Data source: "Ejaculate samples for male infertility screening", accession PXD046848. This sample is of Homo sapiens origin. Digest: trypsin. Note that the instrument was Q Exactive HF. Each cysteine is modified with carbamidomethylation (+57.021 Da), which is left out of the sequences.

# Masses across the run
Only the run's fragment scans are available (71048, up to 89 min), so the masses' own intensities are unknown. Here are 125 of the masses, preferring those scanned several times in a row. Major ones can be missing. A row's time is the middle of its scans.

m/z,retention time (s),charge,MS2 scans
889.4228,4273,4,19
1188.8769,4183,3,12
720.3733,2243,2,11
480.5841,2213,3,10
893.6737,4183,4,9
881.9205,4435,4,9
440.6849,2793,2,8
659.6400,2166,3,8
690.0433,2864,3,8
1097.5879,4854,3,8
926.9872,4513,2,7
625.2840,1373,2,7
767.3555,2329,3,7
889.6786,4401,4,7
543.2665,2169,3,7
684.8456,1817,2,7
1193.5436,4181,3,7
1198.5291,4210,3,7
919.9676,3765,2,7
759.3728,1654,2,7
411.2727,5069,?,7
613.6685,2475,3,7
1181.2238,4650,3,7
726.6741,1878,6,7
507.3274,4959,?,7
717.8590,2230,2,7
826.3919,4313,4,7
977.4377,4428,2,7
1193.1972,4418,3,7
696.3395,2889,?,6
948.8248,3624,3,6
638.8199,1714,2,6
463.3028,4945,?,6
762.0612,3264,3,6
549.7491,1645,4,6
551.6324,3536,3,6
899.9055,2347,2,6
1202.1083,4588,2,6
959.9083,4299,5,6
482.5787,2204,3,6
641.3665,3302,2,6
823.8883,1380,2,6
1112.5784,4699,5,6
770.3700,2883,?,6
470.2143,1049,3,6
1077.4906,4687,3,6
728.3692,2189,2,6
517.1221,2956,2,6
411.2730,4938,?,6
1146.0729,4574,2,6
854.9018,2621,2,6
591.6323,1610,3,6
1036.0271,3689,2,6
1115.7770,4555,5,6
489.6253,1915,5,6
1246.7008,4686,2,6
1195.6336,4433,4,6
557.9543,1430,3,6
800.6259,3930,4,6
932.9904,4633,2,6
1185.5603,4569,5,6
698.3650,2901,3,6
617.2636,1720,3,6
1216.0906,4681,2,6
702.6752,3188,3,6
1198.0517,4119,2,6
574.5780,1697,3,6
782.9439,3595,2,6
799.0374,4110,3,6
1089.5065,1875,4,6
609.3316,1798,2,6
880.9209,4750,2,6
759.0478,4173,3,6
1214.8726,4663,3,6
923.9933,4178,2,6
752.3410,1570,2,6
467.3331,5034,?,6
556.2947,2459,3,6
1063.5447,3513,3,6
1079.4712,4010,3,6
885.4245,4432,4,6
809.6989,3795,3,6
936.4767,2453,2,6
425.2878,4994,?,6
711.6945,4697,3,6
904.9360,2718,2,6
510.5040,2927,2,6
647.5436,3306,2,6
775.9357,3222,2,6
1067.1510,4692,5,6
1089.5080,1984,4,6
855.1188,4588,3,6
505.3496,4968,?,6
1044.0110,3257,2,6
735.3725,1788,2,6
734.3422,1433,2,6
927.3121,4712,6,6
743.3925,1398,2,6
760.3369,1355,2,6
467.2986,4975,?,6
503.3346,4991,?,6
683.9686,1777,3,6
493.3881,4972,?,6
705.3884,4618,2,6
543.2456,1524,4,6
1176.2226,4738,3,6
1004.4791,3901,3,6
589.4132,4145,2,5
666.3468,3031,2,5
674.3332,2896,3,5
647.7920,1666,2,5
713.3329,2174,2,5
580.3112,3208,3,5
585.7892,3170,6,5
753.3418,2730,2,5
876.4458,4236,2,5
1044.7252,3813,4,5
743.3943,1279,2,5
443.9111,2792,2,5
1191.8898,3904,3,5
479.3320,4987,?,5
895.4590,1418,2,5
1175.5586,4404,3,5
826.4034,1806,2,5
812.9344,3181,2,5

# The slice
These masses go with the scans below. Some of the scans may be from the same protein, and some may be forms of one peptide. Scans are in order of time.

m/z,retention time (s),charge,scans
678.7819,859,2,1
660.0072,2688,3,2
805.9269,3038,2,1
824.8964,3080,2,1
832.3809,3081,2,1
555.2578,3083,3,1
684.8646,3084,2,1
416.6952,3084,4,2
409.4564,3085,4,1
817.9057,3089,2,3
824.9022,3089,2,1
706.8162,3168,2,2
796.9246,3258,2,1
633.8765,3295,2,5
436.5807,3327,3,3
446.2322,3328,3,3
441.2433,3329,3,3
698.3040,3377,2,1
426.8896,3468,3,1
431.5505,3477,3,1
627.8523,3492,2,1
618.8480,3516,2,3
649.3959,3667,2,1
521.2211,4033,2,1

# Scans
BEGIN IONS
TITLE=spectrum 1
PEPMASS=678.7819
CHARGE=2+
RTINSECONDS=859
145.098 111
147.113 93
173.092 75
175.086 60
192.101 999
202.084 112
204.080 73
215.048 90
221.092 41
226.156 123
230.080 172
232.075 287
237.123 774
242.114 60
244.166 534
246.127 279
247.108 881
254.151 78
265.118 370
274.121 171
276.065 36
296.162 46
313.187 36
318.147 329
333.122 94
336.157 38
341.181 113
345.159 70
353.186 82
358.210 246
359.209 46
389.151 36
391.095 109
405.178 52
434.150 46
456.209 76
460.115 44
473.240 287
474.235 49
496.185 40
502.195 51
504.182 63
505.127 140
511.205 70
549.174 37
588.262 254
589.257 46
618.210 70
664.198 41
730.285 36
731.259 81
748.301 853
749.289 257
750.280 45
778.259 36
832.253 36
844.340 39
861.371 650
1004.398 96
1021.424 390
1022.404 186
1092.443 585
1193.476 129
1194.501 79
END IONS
Best hit: YTACLCDDNPK (confidence 99%)
Source protein: Prolactin-inducible protein (PIP, P12273)
Annotation:
ion	m/z
y1 +K	147.113
y2 +P	244.166
y3 +N	358.210
y4 +D	473.240
y5 +D	588.262
y6 +C	748.301
y7 +L	861.371
y8 +C	1021.424
y8²⁺	511.205
y9 +A	1092.443
y10 +T	1193.476
b2 +YT	265.118
b3 +A	336.157
b4 +C	496.185
y2-H2O	226.156
y3-NH3	341.181
y4-NH3	456.209
y6-H2O	730.285
y6-NH3	731.259
y7-NH3	844.340
y8-NH3	1004.398
y8-H2O²⁺	502.195
b2-H2O	247.108
b3-H2O	318.147
a2	237.123
int(TA-CO)	145.098
int(TA)	173.092
int(AC-CO)	204.080
int(AC)	232.075
int(CL-CO)	246.127
int(CL)	274.121
int(CD)	276.065
int(TAC)	333.122
int(ACL)	345.159
int(LCD)	389.151
int(CDD)	391.095
int(CLC)	434.150

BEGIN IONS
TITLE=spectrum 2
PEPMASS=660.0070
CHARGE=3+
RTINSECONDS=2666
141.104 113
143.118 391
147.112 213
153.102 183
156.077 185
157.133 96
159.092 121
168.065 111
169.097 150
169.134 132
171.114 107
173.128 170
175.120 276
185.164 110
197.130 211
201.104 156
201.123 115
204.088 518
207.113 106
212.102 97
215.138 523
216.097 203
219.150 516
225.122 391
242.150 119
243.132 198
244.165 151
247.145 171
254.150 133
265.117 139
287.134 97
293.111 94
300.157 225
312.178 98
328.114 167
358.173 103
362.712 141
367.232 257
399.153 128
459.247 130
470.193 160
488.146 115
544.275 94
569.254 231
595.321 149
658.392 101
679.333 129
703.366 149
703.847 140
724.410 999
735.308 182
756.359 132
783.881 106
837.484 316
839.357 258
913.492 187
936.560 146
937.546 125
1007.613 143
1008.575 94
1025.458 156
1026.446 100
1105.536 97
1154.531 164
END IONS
Best hit: ELGICPDDAAVIPIKN[Ammonia-loss]NR (confidence 20%); else ELGICPDDAAVIPIKNN[Ammonia-loss]R (confidence 20%)
Too few site-determining ions to place the modification firmly.
Source protein: Prolactin-inducible protein (PIP, P12273), if the peptide is right
Annotation under the best match:
ion	m/z
y1 +R	175.120
y6	724.410
y6²⁺	362.712
y7 +I	837.484
y8 +V	936.560
y9 +A	1007.613
y13²⁺	703.366
b2 +EL	243.132
b3 +G	300.157
b2-H2O	225.122
a2	215.138
int(AAV)	242.150
int(PDD)	328.114
int(PDDA)	399.153
int(CPDD)	488.146
int(PDDAAV)	569.254

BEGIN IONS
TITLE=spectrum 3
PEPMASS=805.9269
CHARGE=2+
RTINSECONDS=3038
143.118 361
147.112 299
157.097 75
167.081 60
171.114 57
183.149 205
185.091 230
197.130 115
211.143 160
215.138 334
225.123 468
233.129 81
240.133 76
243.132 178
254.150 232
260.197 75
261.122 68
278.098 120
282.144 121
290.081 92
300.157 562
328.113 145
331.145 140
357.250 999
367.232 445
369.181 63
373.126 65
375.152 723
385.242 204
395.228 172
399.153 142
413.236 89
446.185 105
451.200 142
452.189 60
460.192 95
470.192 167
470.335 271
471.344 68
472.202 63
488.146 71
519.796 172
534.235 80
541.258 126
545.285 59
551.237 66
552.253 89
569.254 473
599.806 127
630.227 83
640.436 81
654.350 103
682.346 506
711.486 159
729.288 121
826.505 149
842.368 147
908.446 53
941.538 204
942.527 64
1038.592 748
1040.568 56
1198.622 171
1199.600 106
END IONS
Best hit: ELGICPDDAAVIPIK (confidence 99%)
Source protein: Prolactin-inducible protein (PIP, P12273)
Annotation:
ion	m/z
y1 +K	147.112
y2 +I	260.197
y3 +P	357.250
y4 +I	470.335
y6 +AV	640.436
y7 +A	711.486
y8 +D	826.505
y9 +D	941.538
y10 +P	1038.592
y10²⁺	519.796
y11 +C	1198.622
y11²⁺	599.806
b2 +EL	243.132
b3 +G	300.157
b4 +I	413.236
b2-H2O	225.123
b3-H2O	282.144
b4-H2O	395.228
a2	215.138
a4	385.242
int(LG-CO)	143.118
int(LG)	171.114
int(IP-CO)	183.149
int(IP)	211.143
int(PDD)	328.113
int(GIC)	331.145
int(PDDA)	399.153
int(PDDAA)	470.192
int(CPDD)	488.146
int(PDDAAV)	569.254

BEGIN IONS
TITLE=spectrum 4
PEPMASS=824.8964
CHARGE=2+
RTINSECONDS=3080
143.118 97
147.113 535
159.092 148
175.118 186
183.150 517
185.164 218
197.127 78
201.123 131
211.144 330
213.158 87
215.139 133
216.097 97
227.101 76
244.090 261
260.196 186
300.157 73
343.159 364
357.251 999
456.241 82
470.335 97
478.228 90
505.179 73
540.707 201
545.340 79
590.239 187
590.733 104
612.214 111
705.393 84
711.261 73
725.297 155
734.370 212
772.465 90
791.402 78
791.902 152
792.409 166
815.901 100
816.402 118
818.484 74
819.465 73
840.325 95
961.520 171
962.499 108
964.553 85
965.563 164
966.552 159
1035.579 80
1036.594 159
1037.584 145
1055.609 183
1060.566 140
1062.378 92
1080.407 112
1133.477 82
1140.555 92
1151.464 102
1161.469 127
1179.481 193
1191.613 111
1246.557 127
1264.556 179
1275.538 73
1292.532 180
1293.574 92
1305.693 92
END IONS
Best hit: ELGICPDDAAVIPIK, carrying a calcium ion in place of two protons (+37.947 Da) at an undetermined site (confidence 35%)
Source protein: Prolactin-inducible protein (PIP, P12273), if the peptide is right
Annotation:
ion	m/z
y1 +K	147.113
y2 +I	260.196
y3 +P	357.251
y4 +I	470.335
b3 +ELG	300.157
b10	1080.407
b11 +V	1179.481
b12 +I	1292.532
b10-H2O	1062.378
b11-H2O	1161.469
a2	215.139
a12	1264.556
prec-H2O²⁺	815.901
prec-NH3²⁺	816.402

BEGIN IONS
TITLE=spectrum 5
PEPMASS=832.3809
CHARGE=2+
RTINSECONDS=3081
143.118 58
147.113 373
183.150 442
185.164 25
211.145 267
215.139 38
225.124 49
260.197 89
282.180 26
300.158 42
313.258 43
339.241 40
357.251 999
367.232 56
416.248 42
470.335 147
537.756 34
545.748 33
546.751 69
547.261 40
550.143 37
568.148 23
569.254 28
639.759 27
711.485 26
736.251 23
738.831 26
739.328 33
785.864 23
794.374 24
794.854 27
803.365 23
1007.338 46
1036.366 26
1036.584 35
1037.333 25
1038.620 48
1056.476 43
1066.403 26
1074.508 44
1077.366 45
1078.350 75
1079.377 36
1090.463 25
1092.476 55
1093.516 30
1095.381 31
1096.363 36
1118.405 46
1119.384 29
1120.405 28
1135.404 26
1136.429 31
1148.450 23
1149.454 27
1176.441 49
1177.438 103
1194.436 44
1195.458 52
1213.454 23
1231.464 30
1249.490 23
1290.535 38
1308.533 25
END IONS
Compared with scan 3, the neutral mass is about 52.91 Da heavier. The peaks in common include scan 3's b3, y1, y2, y3, y4 and y7.
Best hit: ELGICPDDAAVIPIK plus an iron(III) ion in place of three protons (+52.911 Da), site not determined (confidence 90%)
Source protein: Prolactin-inducible protein (PIP, P12273)
Annotation:
ion	m/z
y1 +K	147.113
y2 +I	260.197
y3 +P	357.251
y4 +I	470.335
y7 +AAV	711.485
b3 +ELG	300.158
b10	1095.381
b11 +V	1194.436
y3-H2O	339.241
b2-H2O	225.124
b10-H2O	1077.366
b11-H2O	1176.441
a2	215.139
int(IP-CO)	183.150
int(IP)	211.145

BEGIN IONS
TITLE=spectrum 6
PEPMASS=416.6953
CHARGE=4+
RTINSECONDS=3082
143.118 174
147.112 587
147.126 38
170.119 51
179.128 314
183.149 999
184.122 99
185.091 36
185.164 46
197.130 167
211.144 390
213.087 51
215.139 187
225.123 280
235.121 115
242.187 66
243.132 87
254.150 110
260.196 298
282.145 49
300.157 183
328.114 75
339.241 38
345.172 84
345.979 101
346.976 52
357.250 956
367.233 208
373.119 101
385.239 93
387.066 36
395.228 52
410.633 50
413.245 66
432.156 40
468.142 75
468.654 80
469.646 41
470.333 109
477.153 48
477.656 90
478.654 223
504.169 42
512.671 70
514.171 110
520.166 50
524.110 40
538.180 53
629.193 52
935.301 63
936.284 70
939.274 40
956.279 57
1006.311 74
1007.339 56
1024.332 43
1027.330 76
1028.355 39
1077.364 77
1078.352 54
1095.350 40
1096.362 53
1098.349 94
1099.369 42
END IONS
Same neutral mass as scan 5, at another charge and at about the same time. Shared peaks include scan 5's b3, y1, y2, y3 and y4.
Best hit: ELGICPDDAAVIPIK plus an iron(III) ion in place of three protons (+52.911 Da), site not determined (confidence 90%)
Source protein: Prolactin-inducible protein (PIP, P12273)
Annotation:
ion	m/z
y1 +K	147.112
y2 +I	260.196
y3 +P	357.250
y3²⁺	179.128
y4 +I	470.333
b2 +EL	243.132
b3 +G	300.157
b4 +I	413.245
b9	1024.332
b10 +A	1095.350
y2-H2O	242.187
y3-H2O	339.241
b2-H2O	225.123
b3-H2O	282.145
b4-H2O	395.228
b9-H2O	1006.311
b10-H2O	1077.364
a2	215.139
int(IP-CO)	183.149
int(IP)	211.144
b10 M+1	1096.362

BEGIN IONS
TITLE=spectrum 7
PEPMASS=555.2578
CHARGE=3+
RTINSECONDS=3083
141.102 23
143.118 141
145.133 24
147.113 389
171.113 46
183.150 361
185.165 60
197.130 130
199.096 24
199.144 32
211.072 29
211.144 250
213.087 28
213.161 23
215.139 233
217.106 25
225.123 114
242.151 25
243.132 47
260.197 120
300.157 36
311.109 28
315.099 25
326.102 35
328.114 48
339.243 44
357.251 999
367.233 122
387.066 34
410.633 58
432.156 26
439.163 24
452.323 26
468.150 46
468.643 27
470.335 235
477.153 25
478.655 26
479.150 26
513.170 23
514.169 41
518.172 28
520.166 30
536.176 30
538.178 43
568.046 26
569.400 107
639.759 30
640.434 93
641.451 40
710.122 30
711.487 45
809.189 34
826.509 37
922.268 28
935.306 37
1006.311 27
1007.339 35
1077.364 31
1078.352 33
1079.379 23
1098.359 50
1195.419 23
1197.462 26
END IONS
Same neutral mass as scan 6, at another charge and at about the same time. Recurring here: scan 6's b2, b3, y1, y2, y3 and y4.
Best hit: ELGICPDDAAVIPIK plus an iron(III) ion in place of three protons (+52.911 Da), site not determined (confidence 90%)
Source protein: Prolactin-inducible protein (PIP, P12273)
Annotation:
ion	m/z
y1 +K	147.113
y2 +I	260.197
y3 +P	357.251
y4 +I	470.335
y5 +V	569.400
y6 +A	640.434
y7 +A	711.487
y8 +D	826.509
b2 +EL	243.132
b3 +G	300.157
y4-H2O	452.323
b2-H2O	225.123
b9-H2O	1006.311
b10-H2O	1077.364
a2	215.139
int(LG-CO)	143.118
int(LG)	171.113
int(IP-CO)	183.150
int(VI-CO)	185.165
int(IP)	211.144
int(VI)	213.161
int(AAV)	242.151

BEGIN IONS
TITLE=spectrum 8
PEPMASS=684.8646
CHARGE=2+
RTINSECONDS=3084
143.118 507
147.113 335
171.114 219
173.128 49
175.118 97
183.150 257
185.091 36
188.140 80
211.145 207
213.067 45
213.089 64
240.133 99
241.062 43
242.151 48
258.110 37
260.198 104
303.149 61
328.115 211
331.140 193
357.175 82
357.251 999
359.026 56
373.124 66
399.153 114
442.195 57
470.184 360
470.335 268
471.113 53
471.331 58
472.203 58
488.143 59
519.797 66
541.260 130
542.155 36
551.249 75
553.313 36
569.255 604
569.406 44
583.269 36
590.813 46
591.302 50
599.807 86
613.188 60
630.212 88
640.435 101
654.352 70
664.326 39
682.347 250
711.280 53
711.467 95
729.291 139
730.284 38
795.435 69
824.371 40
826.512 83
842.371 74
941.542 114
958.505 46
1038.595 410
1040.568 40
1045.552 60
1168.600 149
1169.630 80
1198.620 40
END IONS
Against scan 3, this peptide measures about 242.12 Da lighter. The peaks in common include scan 3's y4, y6, y8, y9, y10, y10²⁺, y11 and y11²⁺. Shifted by that mass: that scan's b4 to 171.114 (b2 here).
Best hit: GICPDDAAVIPIK (confidence 99%)
Source protein: Prolactin-inducible protein (PIP, P12273)
Annotation:
ion	m/z
y1 +K	147.113
y2 +I	260.198
y3 +P	357.251
y4 +I	470.335
y5 +V	569.406
y6 +A	640.435
y7 +A	711.467
y8 +D	826.512
y9 +D	941.542
y10 +P	1038.595
y10²⁺	519.797
y11 +C	1198.620
y11²⁺	599.807
b2 +GI	171.114
b3 +C	331.140
b7	729.291
y11-H2O²⁺	590.813
y11-NH3²⁺	591.302
b7-H2O	711.280
a2	143.118
a3	303.149
int(IP-CO)	183.150
int(PD-CO)	185.091
int(IP)	211.145
int(PD)	213.089
int(AAV)	242.151
int(DAA)	258.110
int(PDD)	328.115
int(DAAV)	357.175
int(PDDA)	399.153
int(CPDD)	488.143
int(PDDAAV)	569.255

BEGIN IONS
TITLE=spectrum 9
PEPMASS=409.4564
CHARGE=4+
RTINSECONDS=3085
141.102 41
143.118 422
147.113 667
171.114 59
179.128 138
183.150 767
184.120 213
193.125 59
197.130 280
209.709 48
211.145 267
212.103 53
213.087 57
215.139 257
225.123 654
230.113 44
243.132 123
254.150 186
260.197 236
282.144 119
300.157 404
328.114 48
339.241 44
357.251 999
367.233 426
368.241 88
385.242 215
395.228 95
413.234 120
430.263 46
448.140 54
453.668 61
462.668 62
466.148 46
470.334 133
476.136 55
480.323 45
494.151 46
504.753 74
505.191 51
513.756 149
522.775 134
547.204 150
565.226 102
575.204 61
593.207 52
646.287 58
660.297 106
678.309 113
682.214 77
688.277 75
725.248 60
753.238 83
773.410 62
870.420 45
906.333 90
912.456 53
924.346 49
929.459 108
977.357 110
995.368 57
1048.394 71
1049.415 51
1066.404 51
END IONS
Against scan 3, this peptide measures about 23.96 Da heavier. Recurring here: that scan's b2, b3, b4, y1, y2, y3 and y4.
Best hit: ELGICPDDAAVIPIK, carrying an aluminium ion in place of three protons (+23.958 Da) at an undetermined site (confidence 90%)
Source protein: Prolactin-inducible protein (PIP, P12273)
Annotation:
ion	m/z
y1 +K	147.113
y2 +I	260.197
y3 +P	357.251
y3²⁺	179.128
y4 +I	470.334
b2 +EL	243.132
b3 +G	300.157
b4 +I	413.234
b8	924.346
b9 +A	995.368
b10 +A	1066.404
y3-H2O	339.241
y10-H2O²⁺	522.775
b2-H2O	225.123
b3-H2O	282.144
b4-H2O	395.228
b8-H2O	906.333
b9-H2O	977.357
b10-H2O	1048.394
a2	215.139
a4	385.242
int(LG-CO)	143.118
int(LG)	171.114
int(IP-CO)	183.150
int(IP)	211.145

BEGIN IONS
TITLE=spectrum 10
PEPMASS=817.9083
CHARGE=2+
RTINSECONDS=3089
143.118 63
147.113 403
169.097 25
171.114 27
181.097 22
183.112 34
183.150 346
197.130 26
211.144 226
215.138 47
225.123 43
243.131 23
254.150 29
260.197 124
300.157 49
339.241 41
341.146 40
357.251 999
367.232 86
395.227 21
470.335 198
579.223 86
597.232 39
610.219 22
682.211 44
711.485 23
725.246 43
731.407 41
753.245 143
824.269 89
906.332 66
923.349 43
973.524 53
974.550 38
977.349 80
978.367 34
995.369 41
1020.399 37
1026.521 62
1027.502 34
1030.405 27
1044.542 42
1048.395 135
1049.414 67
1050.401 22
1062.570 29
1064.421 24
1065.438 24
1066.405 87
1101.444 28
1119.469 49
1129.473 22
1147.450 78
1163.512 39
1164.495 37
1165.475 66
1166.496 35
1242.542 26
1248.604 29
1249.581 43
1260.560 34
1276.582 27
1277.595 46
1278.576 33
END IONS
Best hit: no confident match

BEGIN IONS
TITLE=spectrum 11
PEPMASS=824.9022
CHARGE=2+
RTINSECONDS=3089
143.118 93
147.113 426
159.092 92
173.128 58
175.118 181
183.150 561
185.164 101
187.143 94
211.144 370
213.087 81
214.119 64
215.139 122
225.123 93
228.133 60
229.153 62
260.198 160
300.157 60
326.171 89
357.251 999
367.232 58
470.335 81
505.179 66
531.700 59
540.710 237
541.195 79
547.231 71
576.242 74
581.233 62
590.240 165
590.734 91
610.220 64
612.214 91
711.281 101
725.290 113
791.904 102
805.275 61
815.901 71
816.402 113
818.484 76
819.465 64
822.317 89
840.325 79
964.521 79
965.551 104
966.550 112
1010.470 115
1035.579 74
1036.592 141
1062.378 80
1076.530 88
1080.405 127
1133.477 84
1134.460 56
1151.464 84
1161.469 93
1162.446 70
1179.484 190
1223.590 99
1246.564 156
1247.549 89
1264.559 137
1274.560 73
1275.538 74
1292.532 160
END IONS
Against scan 3, this peptide measures about 37.95 Da heavier. The peaks in common include that scan's b3, y1, y2, y3 and y4. Moved by the same mass: that scan's y10 to 1076.530.
Best hit: ELGICPDDAAVIPIK and a calcium ion in place of two protons (+37.947 Da), position not fixed by the fragments (confidence 90%)
Source protein: Prolactin-inducible protein (PIP, P12273)
Annotation:
ion	m/z
y1 +K	147.113
y2 +I	260.198
y3 +P	357.251
y4 +I	470.335
y10	1076.530
b3 +ELG	300.157
b10	1080.405
b11 +V	1179.484
b12 +I	1292.532
b2-H2O	225.123
b7-H2O	805.275
b10-H2O	1062.378
b11-H2O	1161.469
b12-H2O	1274.560
a2	215.139
a12	1264.559
prec-H2O²⁺	815.901
prec-NH3²⁺	816.402

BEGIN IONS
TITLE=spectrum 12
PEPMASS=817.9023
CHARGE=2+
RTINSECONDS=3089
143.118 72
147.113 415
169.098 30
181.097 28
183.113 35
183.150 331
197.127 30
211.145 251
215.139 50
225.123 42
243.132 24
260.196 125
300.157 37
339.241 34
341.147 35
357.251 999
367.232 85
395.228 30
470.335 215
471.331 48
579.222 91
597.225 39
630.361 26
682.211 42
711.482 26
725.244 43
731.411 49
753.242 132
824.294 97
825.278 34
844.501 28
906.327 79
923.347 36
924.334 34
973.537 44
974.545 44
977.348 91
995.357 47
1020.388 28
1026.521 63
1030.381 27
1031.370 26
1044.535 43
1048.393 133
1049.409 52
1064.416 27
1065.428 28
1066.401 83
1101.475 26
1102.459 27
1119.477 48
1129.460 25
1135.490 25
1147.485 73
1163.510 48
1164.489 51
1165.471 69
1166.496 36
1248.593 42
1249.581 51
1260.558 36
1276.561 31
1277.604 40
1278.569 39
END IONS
Best hit: no peptide assigned

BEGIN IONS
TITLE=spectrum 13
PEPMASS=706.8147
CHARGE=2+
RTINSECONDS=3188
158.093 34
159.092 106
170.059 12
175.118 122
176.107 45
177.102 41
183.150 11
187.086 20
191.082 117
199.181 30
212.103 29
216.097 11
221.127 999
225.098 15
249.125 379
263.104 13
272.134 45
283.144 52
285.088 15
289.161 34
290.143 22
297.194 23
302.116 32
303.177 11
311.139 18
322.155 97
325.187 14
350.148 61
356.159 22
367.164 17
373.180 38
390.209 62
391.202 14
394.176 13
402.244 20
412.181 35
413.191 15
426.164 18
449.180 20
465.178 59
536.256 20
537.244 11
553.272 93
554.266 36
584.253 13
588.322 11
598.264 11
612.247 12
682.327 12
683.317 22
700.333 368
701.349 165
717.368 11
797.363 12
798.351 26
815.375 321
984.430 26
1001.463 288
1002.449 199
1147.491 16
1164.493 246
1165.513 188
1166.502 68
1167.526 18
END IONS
Best hit: TFYWDFYTNR (confidence 99%)
Source protein: Prolactin-inducible protein (PIP, P12273)
Annotation:
ion	m/z
y1 +R	175.118
y2 +N	289.161
y3 +T	390.209
y4 +Y	553.272
y5 +F	700.333
y6 +D	815.375
y7 +W	1001.463
y8 +Y	1164.493
b2 +TF	249.125
b3 +Y	412.181
b4 +W	598.264
y1-NH3	158.093
y2-NH3	272.134
y3-NH3	373.180
y4-NH3	536.256
y5-H2O	682.327
y5-NH3	683.317
y6-H2O	797.363
y6-NH3	798.351
y7-NH3	984.430
y8-NH3	1147.491
b3-H2O	394.176
a2	221.127
int(TN)	216.097
int(DF)	263.104
int(FY-CO)	283.144
int(FY)	311.139
int(YW-CO)	322.155
int(YW)	350.148
int(DFY)	426.164
int(WDF)	449.180
int(YWD)	465.178
int(FYWD)	612.247
Imm-W	159.092

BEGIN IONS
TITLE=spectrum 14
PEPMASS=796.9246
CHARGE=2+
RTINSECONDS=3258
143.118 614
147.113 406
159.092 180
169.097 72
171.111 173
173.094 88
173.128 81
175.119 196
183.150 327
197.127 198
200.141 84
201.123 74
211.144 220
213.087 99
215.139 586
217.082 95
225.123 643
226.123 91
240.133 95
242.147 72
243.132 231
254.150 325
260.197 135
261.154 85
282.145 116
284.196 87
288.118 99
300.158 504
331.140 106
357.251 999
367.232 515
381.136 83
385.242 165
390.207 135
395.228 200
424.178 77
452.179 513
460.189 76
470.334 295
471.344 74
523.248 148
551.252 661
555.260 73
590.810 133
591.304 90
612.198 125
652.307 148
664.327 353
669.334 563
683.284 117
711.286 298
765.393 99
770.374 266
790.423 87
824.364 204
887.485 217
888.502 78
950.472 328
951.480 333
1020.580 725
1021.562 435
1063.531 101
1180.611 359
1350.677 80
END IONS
Best hit: ELGICPD[Dehydrated]DAAVIPIK (confidence 45%); else ELGICPDD[Dehydrated]AAVIPIK (confidence 45%)
Too few site-determining ions to place the modification firmly.
Source protein: Prolactin-inducible protein (PIP, P12273)
Annotation under the best match:
ion	m/z
y1 +K	147.113
y2 +I	260.197
y3 +P	357.251
y4 +I	470.334
y10	1020.580
y11 +C	1180.611
y11²⁺	590.810
b2 +EL	243.132
b3 +G	300.158
b2-H2O	225.123
b3-H2O	282.145
b4-H2O	395.228
b5-H2O	555.260
b6-H2O	652.307
a2	215.139
int(LGI)	284.196
int(PD[Dehydrated]DAA)	452.179
int(PD[Dehydrated]DAAV)	551.252

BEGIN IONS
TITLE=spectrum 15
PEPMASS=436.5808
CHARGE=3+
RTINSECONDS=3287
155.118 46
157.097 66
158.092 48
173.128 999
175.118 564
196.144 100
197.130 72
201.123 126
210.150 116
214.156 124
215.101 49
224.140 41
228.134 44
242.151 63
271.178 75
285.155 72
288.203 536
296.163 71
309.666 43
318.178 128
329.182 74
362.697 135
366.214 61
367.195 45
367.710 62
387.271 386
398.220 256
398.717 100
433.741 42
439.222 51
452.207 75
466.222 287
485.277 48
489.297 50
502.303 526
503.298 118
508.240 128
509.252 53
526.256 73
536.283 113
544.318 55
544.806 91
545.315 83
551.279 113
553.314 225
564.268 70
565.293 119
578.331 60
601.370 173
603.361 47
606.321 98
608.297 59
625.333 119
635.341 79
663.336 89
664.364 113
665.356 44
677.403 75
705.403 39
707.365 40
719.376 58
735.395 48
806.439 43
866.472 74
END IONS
Best hit: TVQIAAVVDVIR, carrying an aluminium ion in place of three protons (+23.958 Da) at an undetermined site (confidence 90%)
Source protein: Prolactin-inducible protein (PIP, P12273)
Annotation:
ion	m/z
y1 +R	175.118
y2 +I	288.203
y3 +V	387.271
y4 +D[Cation:Al]	526.256
y5 +V	625.333
y6²⁺ +V	362.697
y7²⁺ +A	398.220
y8 +A	866.472
y8²⁺	433.741
b2 +TV	201.123
b3 +Q	329.182
y1-NH3	158.092
y2-NH3	271.178
y4-H2O	508.240
y5-NH3	608.297
y6-NH3	707.365
a2	173.128
int(QI-CO)	214.156
int(VQ)	228.134
int(QI)	242.151

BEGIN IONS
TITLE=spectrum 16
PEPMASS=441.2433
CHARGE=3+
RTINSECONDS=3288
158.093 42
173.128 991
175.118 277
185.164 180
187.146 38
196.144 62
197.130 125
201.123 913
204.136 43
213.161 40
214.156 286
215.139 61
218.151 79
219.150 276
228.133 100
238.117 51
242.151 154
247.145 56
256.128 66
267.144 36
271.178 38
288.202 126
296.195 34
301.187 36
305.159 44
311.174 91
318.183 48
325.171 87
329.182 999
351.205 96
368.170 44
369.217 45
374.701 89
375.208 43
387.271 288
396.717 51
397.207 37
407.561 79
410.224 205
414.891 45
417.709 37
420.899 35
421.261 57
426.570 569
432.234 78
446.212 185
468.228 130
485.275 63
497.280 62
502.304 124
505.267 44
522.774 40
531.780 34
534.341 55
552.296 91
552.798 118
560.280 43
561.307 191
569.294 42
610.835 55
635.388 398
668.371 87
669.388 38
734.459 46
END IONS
Against scan 15, the neutral mass is about 13.99 Da heavier. The peaks in common include scan 15's b2, b3, y1, y2 and y3.
Best hit: TVQIAAVVDVIR with a calcium ion in place of two protons (+37.947 Da) (unlocalised) (confidence 90%)
Source protein: Prolactin-inducible protein (PIP, P12273)
Annotation:
ion	m/z
y1 +R	175.118
y2 +I	288.202
y3 +V	387.271
y9²⁺	497.280
y10²⁺ +Q	561.307
y11²⁺ +V	610.835
y11³⁺	407.561
b2 +TV	201.123
b3 +Q	329.182
y1-NH3	158.093
y2-NH3	271.178
y10-H2O²⁺	552.296
y10-NH3²⁺	552.798
b3-H2O	311.174
a2	173.128
a3	301.187
int(VI-CO)	185.164
int(VI)	213.161
int(QI-CO)	214.156
int(VQ)	228.133
int(QI)	242.151

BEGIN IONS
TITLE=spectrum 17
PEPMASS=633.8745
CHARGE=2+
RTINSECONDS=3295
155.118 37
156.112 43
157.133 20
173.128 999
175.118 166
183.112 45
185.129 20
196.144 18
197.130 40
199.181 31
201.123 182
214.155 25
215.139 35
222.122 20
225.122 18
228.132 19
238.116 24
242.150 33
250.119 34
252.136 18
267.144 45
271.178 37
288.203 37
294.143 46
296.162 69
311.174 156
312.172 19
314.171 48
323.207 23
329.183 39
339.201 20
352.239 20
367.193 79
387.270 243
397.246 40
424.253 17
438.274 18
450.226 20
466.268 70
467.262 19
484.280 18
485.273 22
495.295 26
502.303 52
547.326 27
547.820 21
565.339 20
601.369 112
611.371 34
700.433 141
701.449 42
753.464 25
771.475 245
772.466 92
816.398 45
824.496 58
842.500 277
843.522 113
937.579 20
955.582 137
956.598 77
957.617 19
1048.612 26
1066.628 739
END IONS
Compared with scan 15, this peptide measures about 40.99 Da lighter. The peaks in common include that scan's b2, y1, y2 and y3.
Best hit: TVQ[Ammonia-loss]IAAVVDVIR (confidence 75%)
Source protein: Prolactin-inducible protein (PIP, P12273), if the peptide is right
Annotation:
ion	m/z
y1 +R	175.118
y2 +I	288.203
y3 +V	387.270
y4 +D	502.303
y5 +V	601.369
y6 +V	700.433
y7 +A	771.475
y8 +A	842.500
y9 +I	955.582
y10 +Q[Ammonia-loss]	1066.628
b2 +TV	201.123
y2-NH3	271.178
y4-H2O	484.280
y4-NH3	485.273
y7-H2O	753.464
y8-H2O	824.496
y9-H2O	937.579
y10-H2O	1048.612
b2-H2O	183.112
b3-H2O	294.143
a2	173.128
int(IA-CO)	157.133
int(IA)	185.129
int(Q[Ammonia-loss]I-CO)	197.130
int(Q[Ammonia-loss]I)	225.122
int(AAV)	242.150
int(Q[Ammonia-loss]IA)	296.162
int(VVD)	314.171
int(Q[Ammonia-loss]IAA)	367.193

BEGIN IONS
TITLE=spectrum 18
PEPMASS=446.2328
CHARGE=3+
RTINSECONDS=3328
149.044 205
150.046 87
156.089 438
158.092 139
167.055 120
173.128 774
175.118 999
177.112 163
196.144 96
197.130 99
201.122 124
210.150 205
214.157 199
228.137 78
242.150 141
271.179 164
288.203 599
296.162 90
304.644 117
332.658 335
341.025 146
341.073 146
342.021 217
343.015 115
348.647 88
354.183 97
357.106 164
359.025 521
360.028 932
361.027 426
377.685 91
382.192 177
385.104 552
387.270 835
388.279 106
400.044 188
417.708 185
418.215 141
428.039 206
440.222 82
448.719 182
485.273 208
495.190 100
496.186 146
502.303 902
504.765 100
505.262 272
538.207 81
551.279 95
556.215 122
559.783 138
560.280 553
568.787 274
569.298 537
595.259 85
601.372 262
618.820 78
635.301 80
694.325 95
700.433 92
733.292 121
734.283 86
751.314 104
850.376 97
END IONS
Best hit: unidentified

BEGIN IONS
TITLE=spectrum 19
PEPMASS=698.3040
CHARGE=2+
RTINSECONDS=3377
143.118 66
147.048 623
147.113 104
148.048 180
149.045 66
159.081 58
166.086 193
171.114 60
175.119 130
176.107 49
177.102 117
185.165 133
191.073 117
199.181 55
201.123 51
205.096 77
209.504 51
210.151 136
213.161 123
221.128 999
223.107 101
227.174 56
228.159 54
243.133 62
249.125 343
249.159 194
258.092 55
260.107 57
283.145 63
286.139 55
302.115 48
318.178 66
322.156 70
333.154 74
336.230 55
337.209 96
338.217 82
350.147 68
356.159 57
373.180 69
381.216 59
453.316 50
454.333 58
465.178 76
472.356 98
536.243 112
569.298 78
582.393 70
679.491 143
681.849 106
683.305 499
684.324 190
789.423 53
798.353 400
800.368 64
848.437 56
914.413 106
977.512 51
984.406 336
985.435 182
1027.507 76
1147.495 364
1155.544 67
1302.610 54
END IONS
Relative to scan 13, the neutral mass is about 17.02 Da lighter. Shared peaks include scan 13's b2 and y1. Shifted by that mass: scan 13's y3 to 373.180, y4 to 536.243, y5 to 683.305, y6 to 798.353, y8 to 1147.495.
Best hit: TFYWDFYTN[Ammonia-loss]R (confidence 75%)
Source protein: Prolactin-inducible protein (PIP, P12273), if the peptide is right
Annotation:
ion	m/z
y1 +R	175.119
y3 +TN[Ammonia-loss]	373.180
y4 +Y	536.243
y5 +F	683.305
y6 +D	798.353
y7 +W	984.406
y8 +Y	1147.495
b2 +TF	249.125
y3-NH3	356.159
y5-H2O²⁺	333.154
a2	221.128
int(YWD)	465.178

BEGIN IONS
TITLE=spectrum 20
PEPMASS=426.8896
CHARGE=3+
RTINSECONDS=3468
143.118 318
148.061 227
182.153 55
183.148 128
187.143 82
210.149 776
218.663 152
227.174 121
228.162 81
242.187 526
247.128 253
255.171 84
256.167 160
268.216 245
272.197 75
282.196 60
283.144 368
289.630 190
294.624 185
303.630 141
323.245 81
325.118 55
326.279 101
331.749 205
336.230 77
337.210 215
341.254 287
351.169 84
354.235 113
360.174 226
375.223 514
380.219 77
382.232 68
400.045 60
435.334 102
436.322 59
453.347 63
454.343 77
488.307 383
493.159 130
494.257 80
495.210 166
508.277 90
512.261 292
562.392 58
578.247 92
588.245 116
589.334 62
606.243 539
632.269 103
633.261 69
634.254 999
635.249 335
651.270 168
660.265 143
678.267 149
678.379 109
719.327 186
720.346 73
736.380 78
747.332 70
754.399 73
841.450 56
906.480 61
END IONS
Best hit: FYTIEILKVE with an aluminium ion in place of three protons (+23.958 Da); the site is not settled (confidence 90%)
Source protein: Prolactin-inducible protein (PIP, P12273)
Annotation:
ion	m/z
y1 +E	148.061
y2 +V	247.128
y3 +K	375.223
y4 +L	488.307
y6 +E[Cation:Al]I	754.399
b5	678.267
y6-H2O	736.380
b5-H2O	660.265
a2	283.144

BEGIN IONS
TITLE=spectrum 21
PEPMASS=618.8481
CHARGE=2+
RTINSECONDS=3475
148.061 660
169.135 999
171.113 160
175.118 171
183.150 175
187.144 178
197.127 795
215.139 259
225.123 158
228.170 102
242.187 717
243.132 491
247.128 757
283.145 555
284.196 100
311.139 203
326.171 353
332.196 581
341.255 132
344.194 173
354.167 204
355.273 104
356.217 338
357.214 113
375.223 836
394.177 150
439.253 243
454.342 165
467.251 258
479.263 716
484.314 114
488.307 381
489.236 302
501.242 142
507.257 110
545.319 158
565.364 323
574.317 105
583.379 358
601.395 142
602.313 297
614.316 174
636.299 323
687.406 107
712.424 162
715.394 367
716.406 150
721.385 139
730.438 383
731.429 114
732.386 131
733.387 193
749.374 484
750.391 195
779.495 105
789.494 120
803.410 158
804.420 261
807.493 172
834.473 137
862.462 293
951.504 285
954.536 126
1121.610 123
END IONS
Against scan 20, this peptide measures about 41.97 Da lighter. Recurring here: that scan's y1, y2, y3 and y4. Shifted by that mass: that scan's b5 to 636.299.
Best hit: FYT[Dehydrated]IEILKVE (confidence 75%); else FYTIE[Dehydrated]ILKVE (confidence 10%)
Too few site-determining ions to place the modification firmly.
Source protein: Prolactin-inducible protein (PIP, P12273)
Annotation under the best match:
ion	m/z
y1 +E	148.061
y2 +V	247.128
y3 +K	375.223
y4 +L	488.307
y5 +I	601.395
y6 +E	730.438
b2 +FY	311.139
b3 +T[Dehydrated]	394.177
b4 +I	507.257
b5 +E	636.299
b6 +I	749.374
b7 +L	862.462
b9²⁺ +KV	545.319
y3-H2O	357.214
y5-H2O	583.379
y6-H2O	712.424
a2	283.145
a4	479.263
a7	834.473
int(T[Dehydrated]IE)	326.171
int(LKV)	341.255
int(IEI)	356.217
int(T[Dehydrated]IEI)	439.253
int(EILK)	484.314
int(YT[Dehydrated]IE)	489.236

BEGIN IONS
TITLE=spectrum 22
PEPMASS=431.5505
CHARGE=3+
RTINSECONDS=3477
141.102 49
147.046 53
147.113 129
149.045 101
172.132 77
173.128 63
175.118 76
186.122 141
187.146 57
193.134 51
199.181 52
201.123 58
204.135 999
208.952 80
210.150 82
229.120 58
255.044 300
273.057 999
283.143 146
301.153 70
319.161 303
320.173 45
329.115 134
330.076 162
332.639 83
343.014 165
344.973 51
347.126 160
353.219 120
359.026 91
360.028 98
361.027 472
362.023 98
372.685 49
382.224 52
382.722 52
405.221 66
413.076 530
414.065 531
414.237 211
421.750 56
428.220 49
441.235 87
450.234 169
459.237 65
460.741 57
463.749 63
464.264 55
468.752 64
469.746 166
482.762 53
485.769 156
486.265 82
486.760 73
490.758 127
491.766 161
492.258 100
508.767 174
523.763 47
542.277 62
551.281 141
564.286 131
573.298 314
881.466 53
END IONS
Best hit: unknown

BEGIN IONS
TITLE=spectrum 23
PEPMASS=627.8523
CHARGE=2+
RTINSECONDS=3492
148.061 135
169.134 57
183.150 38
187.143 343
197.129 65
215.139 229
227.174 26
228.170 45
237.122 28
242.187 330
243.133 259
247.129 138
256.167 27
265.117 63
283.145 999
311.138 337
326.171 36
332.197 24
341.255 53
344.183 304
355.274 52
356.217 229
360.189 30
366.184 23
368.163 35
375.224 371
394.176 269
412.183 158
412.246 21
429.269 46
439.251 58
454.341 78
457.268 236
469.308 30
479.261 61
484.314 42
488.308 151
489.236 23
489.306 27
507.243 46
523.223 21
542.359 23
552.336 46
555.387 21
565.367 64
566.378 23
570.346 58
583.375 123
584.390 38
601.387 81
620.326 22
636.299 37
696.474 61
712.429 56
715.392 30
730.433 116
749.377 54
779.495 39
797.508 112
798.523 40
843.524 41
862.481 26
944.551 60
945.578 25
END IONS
Relative to scan 20, this peptide measures about 23.96 Da lighter. Shared peaks include that scan's y1, y2, y3 and y4. Moved by the same mass: that scan's y6 to 730.433.
Best hit: FYTIEILKVE (confidence 99%)
Source protein: Prolactin-inducible protein (PIP, P12273)
Annotation:
ion	m/z
y1 +E	148.061
y2 +V	247.129
y3 +K	375.224
y4 +L	488.308
y5 +I	601.387
y6 +E	730.433
y7 +I	843.524
y8 +T	944.551
b2 +FY	311.138
b3 +T	412.183
y5-H2O	583.375
y6-H2O	712.429
b3-H2O	394.176
b5-H2O	636.299
b6-H2O	749.377
b7-H2O	862.481
a2	283.145
int(TI-CO)	187.143
int(TI-H2O)	197.129
int(TI)	215.139
int(IL)	227.174
int(KV)	228.170
int(YT-CO)	237.122
int(LK)	242.187
int(IE)	243.133
int(YT)	265.117
int(TIE-H2O)	326.171
int(LKV)	341.255
int(TIE)	344.183
int(IEI)	356.217
int(ILKV)	454.341
int(TIEI)	457.268
int(EILK)	484.314
int(YTIE)	507.243

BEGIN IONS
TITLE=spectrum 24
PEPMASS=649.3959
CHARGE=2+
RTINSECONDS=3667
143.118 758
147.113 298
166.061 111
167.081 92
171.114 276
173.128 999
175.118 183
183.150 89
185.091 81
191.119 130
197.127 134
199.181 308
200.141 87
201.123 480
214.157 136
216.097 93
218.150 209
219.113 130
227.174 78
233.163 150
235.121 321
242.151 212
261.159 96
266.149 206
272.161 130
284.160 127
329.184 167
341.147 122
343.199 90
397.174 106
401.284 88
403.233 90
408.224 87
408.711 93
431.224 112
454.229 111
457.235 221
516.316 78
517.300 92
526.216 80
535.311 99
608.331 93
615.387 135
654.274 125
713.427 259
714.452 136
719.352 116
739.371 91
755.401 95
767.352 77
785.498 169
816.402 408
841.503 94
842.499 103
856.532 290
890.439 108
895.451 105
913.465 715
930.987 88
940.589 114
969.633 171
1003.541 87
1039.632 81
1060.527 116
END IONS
Best hit: unidentified

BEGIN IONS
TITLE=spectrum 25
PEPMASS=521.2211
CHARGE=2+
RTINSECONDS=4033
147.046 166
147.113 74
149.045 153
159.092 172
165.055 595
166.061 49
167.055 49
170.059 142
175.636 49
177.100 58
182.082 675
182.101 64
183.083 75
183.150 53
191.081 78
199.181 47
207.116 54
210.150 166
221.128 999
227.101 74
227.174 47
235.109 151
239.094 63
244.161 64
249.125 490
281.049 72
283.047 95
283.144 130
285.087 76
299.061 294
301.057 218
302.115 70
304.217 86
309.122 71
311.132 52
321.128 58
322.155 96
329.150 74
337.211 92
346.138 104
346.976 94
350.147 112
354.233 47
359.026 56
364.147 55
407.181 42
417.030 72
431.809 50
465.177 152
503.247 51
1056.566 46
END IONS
Compared with scan 13, this peptide measures about 371.19 Da lighter. Recurring here: scan 13's b2. Shifted by that mass: that scan's y4 to 182.082 (y1 here), y5 to 329.150 (y2 here).
Best hit: TFYWDFY (confidence 75%)
Source protein: Prolactin-inducible protein (PIP, P12273), if the peptide is right
Annotation:
ion	m/z
y1 +Y	182.082
y2 +F	329.150
b2 +TF	249.125
a2	221.128
int(YWD)	465.177
Imm-W	159.092

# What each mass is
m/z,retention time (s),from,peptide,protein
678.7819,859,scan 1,YTACLCDDNPK,PIP
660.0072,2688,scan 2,ELGICPDDAAVIPIKN[Ammonia-loss]NR (only a guess),"PIP, if the peptide is right"
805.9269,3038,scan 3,ELGICPDDAAVIPIK,PIP
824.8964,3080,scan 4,"ELGICPDDAAVIPIK and a calcium ion in place of two protons (+37.947 Da), position not fixed by the fragments (only a guess)","PIP, if the peptide is right"
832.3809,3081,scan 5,ELGICPDDAAVIPIK + an iron(III) ion in place of three protons (+52.911 Da) (site open),PIP
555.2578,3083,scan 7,"ELGICPDDAAVIPIK plus an iron(III) ion in place of three protons (+52.911 Da), site not determined",PIP
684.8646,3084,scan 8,GICPDDAAVIPIK,PIP
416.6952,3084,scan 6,ELGICPDDAAVIPIK + an iron(III) ion in place of three protons (+52.911 Da) (site open),PIP
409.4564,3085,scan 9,"ELGICPDDAAVIPIK and an aluminium ion in place of three protons (+23.958 Da), position not fixed by the fragments",PIP
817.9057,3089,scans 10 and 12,unlabelled,-
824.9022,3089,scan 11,"ELGICPDDAAVIPIK, carrying a calcium ion in place of two protons (+37.947 Da) at an undetermined site",PIP
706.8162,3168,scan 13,TFYWDFYTNR,PIP
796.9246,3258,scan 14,ELGICPD[Dehydrated]DAAVIPIK (site uncertain),PIP
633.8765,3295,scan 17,TVQ[Ammonia-loss]IAAVVDVIR (uncertain),"PIP, if the peptide is right"
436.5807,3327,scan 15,TVQIAAVVDVIR with an aluminium ion in place of three protons (+23.958 Da); the site is not settled,PIP
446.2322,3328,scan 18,unlabelled,-
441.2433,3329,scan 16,"TVQIAAVVDVIR, carrying a calcium ion in place of two protons (+37.947 Da) at an undetermined site",PIP
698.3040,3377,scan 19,TFYWDFYTN[Ammonia-loss]R (uncertain),"PIP, if the peptide is right"
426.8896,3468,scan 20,FYTIEILKVE + an aluminium ion in place of three protons (+23.958 Da) (site open),PIP
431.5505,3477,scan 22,unlabelled,-
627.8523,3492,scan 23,FYTIEILKVE,PIP
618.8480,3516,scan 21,FYT[Dehydrated]IEILKVE (site uncertain),PIP
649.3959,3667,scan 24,unlabelled,-
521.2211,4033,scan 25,TFYWDFY (uncertain),"PIP, if the peptide is right"

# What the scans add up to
- Scans 1, 3, 5, 6, 7, 8, 9, 11, 13, 14, 15, 16, 20, 21 and 23: 6 peptides of Prolactin-inducible protein (PIP, P12273). These scans cover residues 86-133 and 137-146 of its 146 residues. Scans 2, 4, 17, 19 and 25 may belong here too.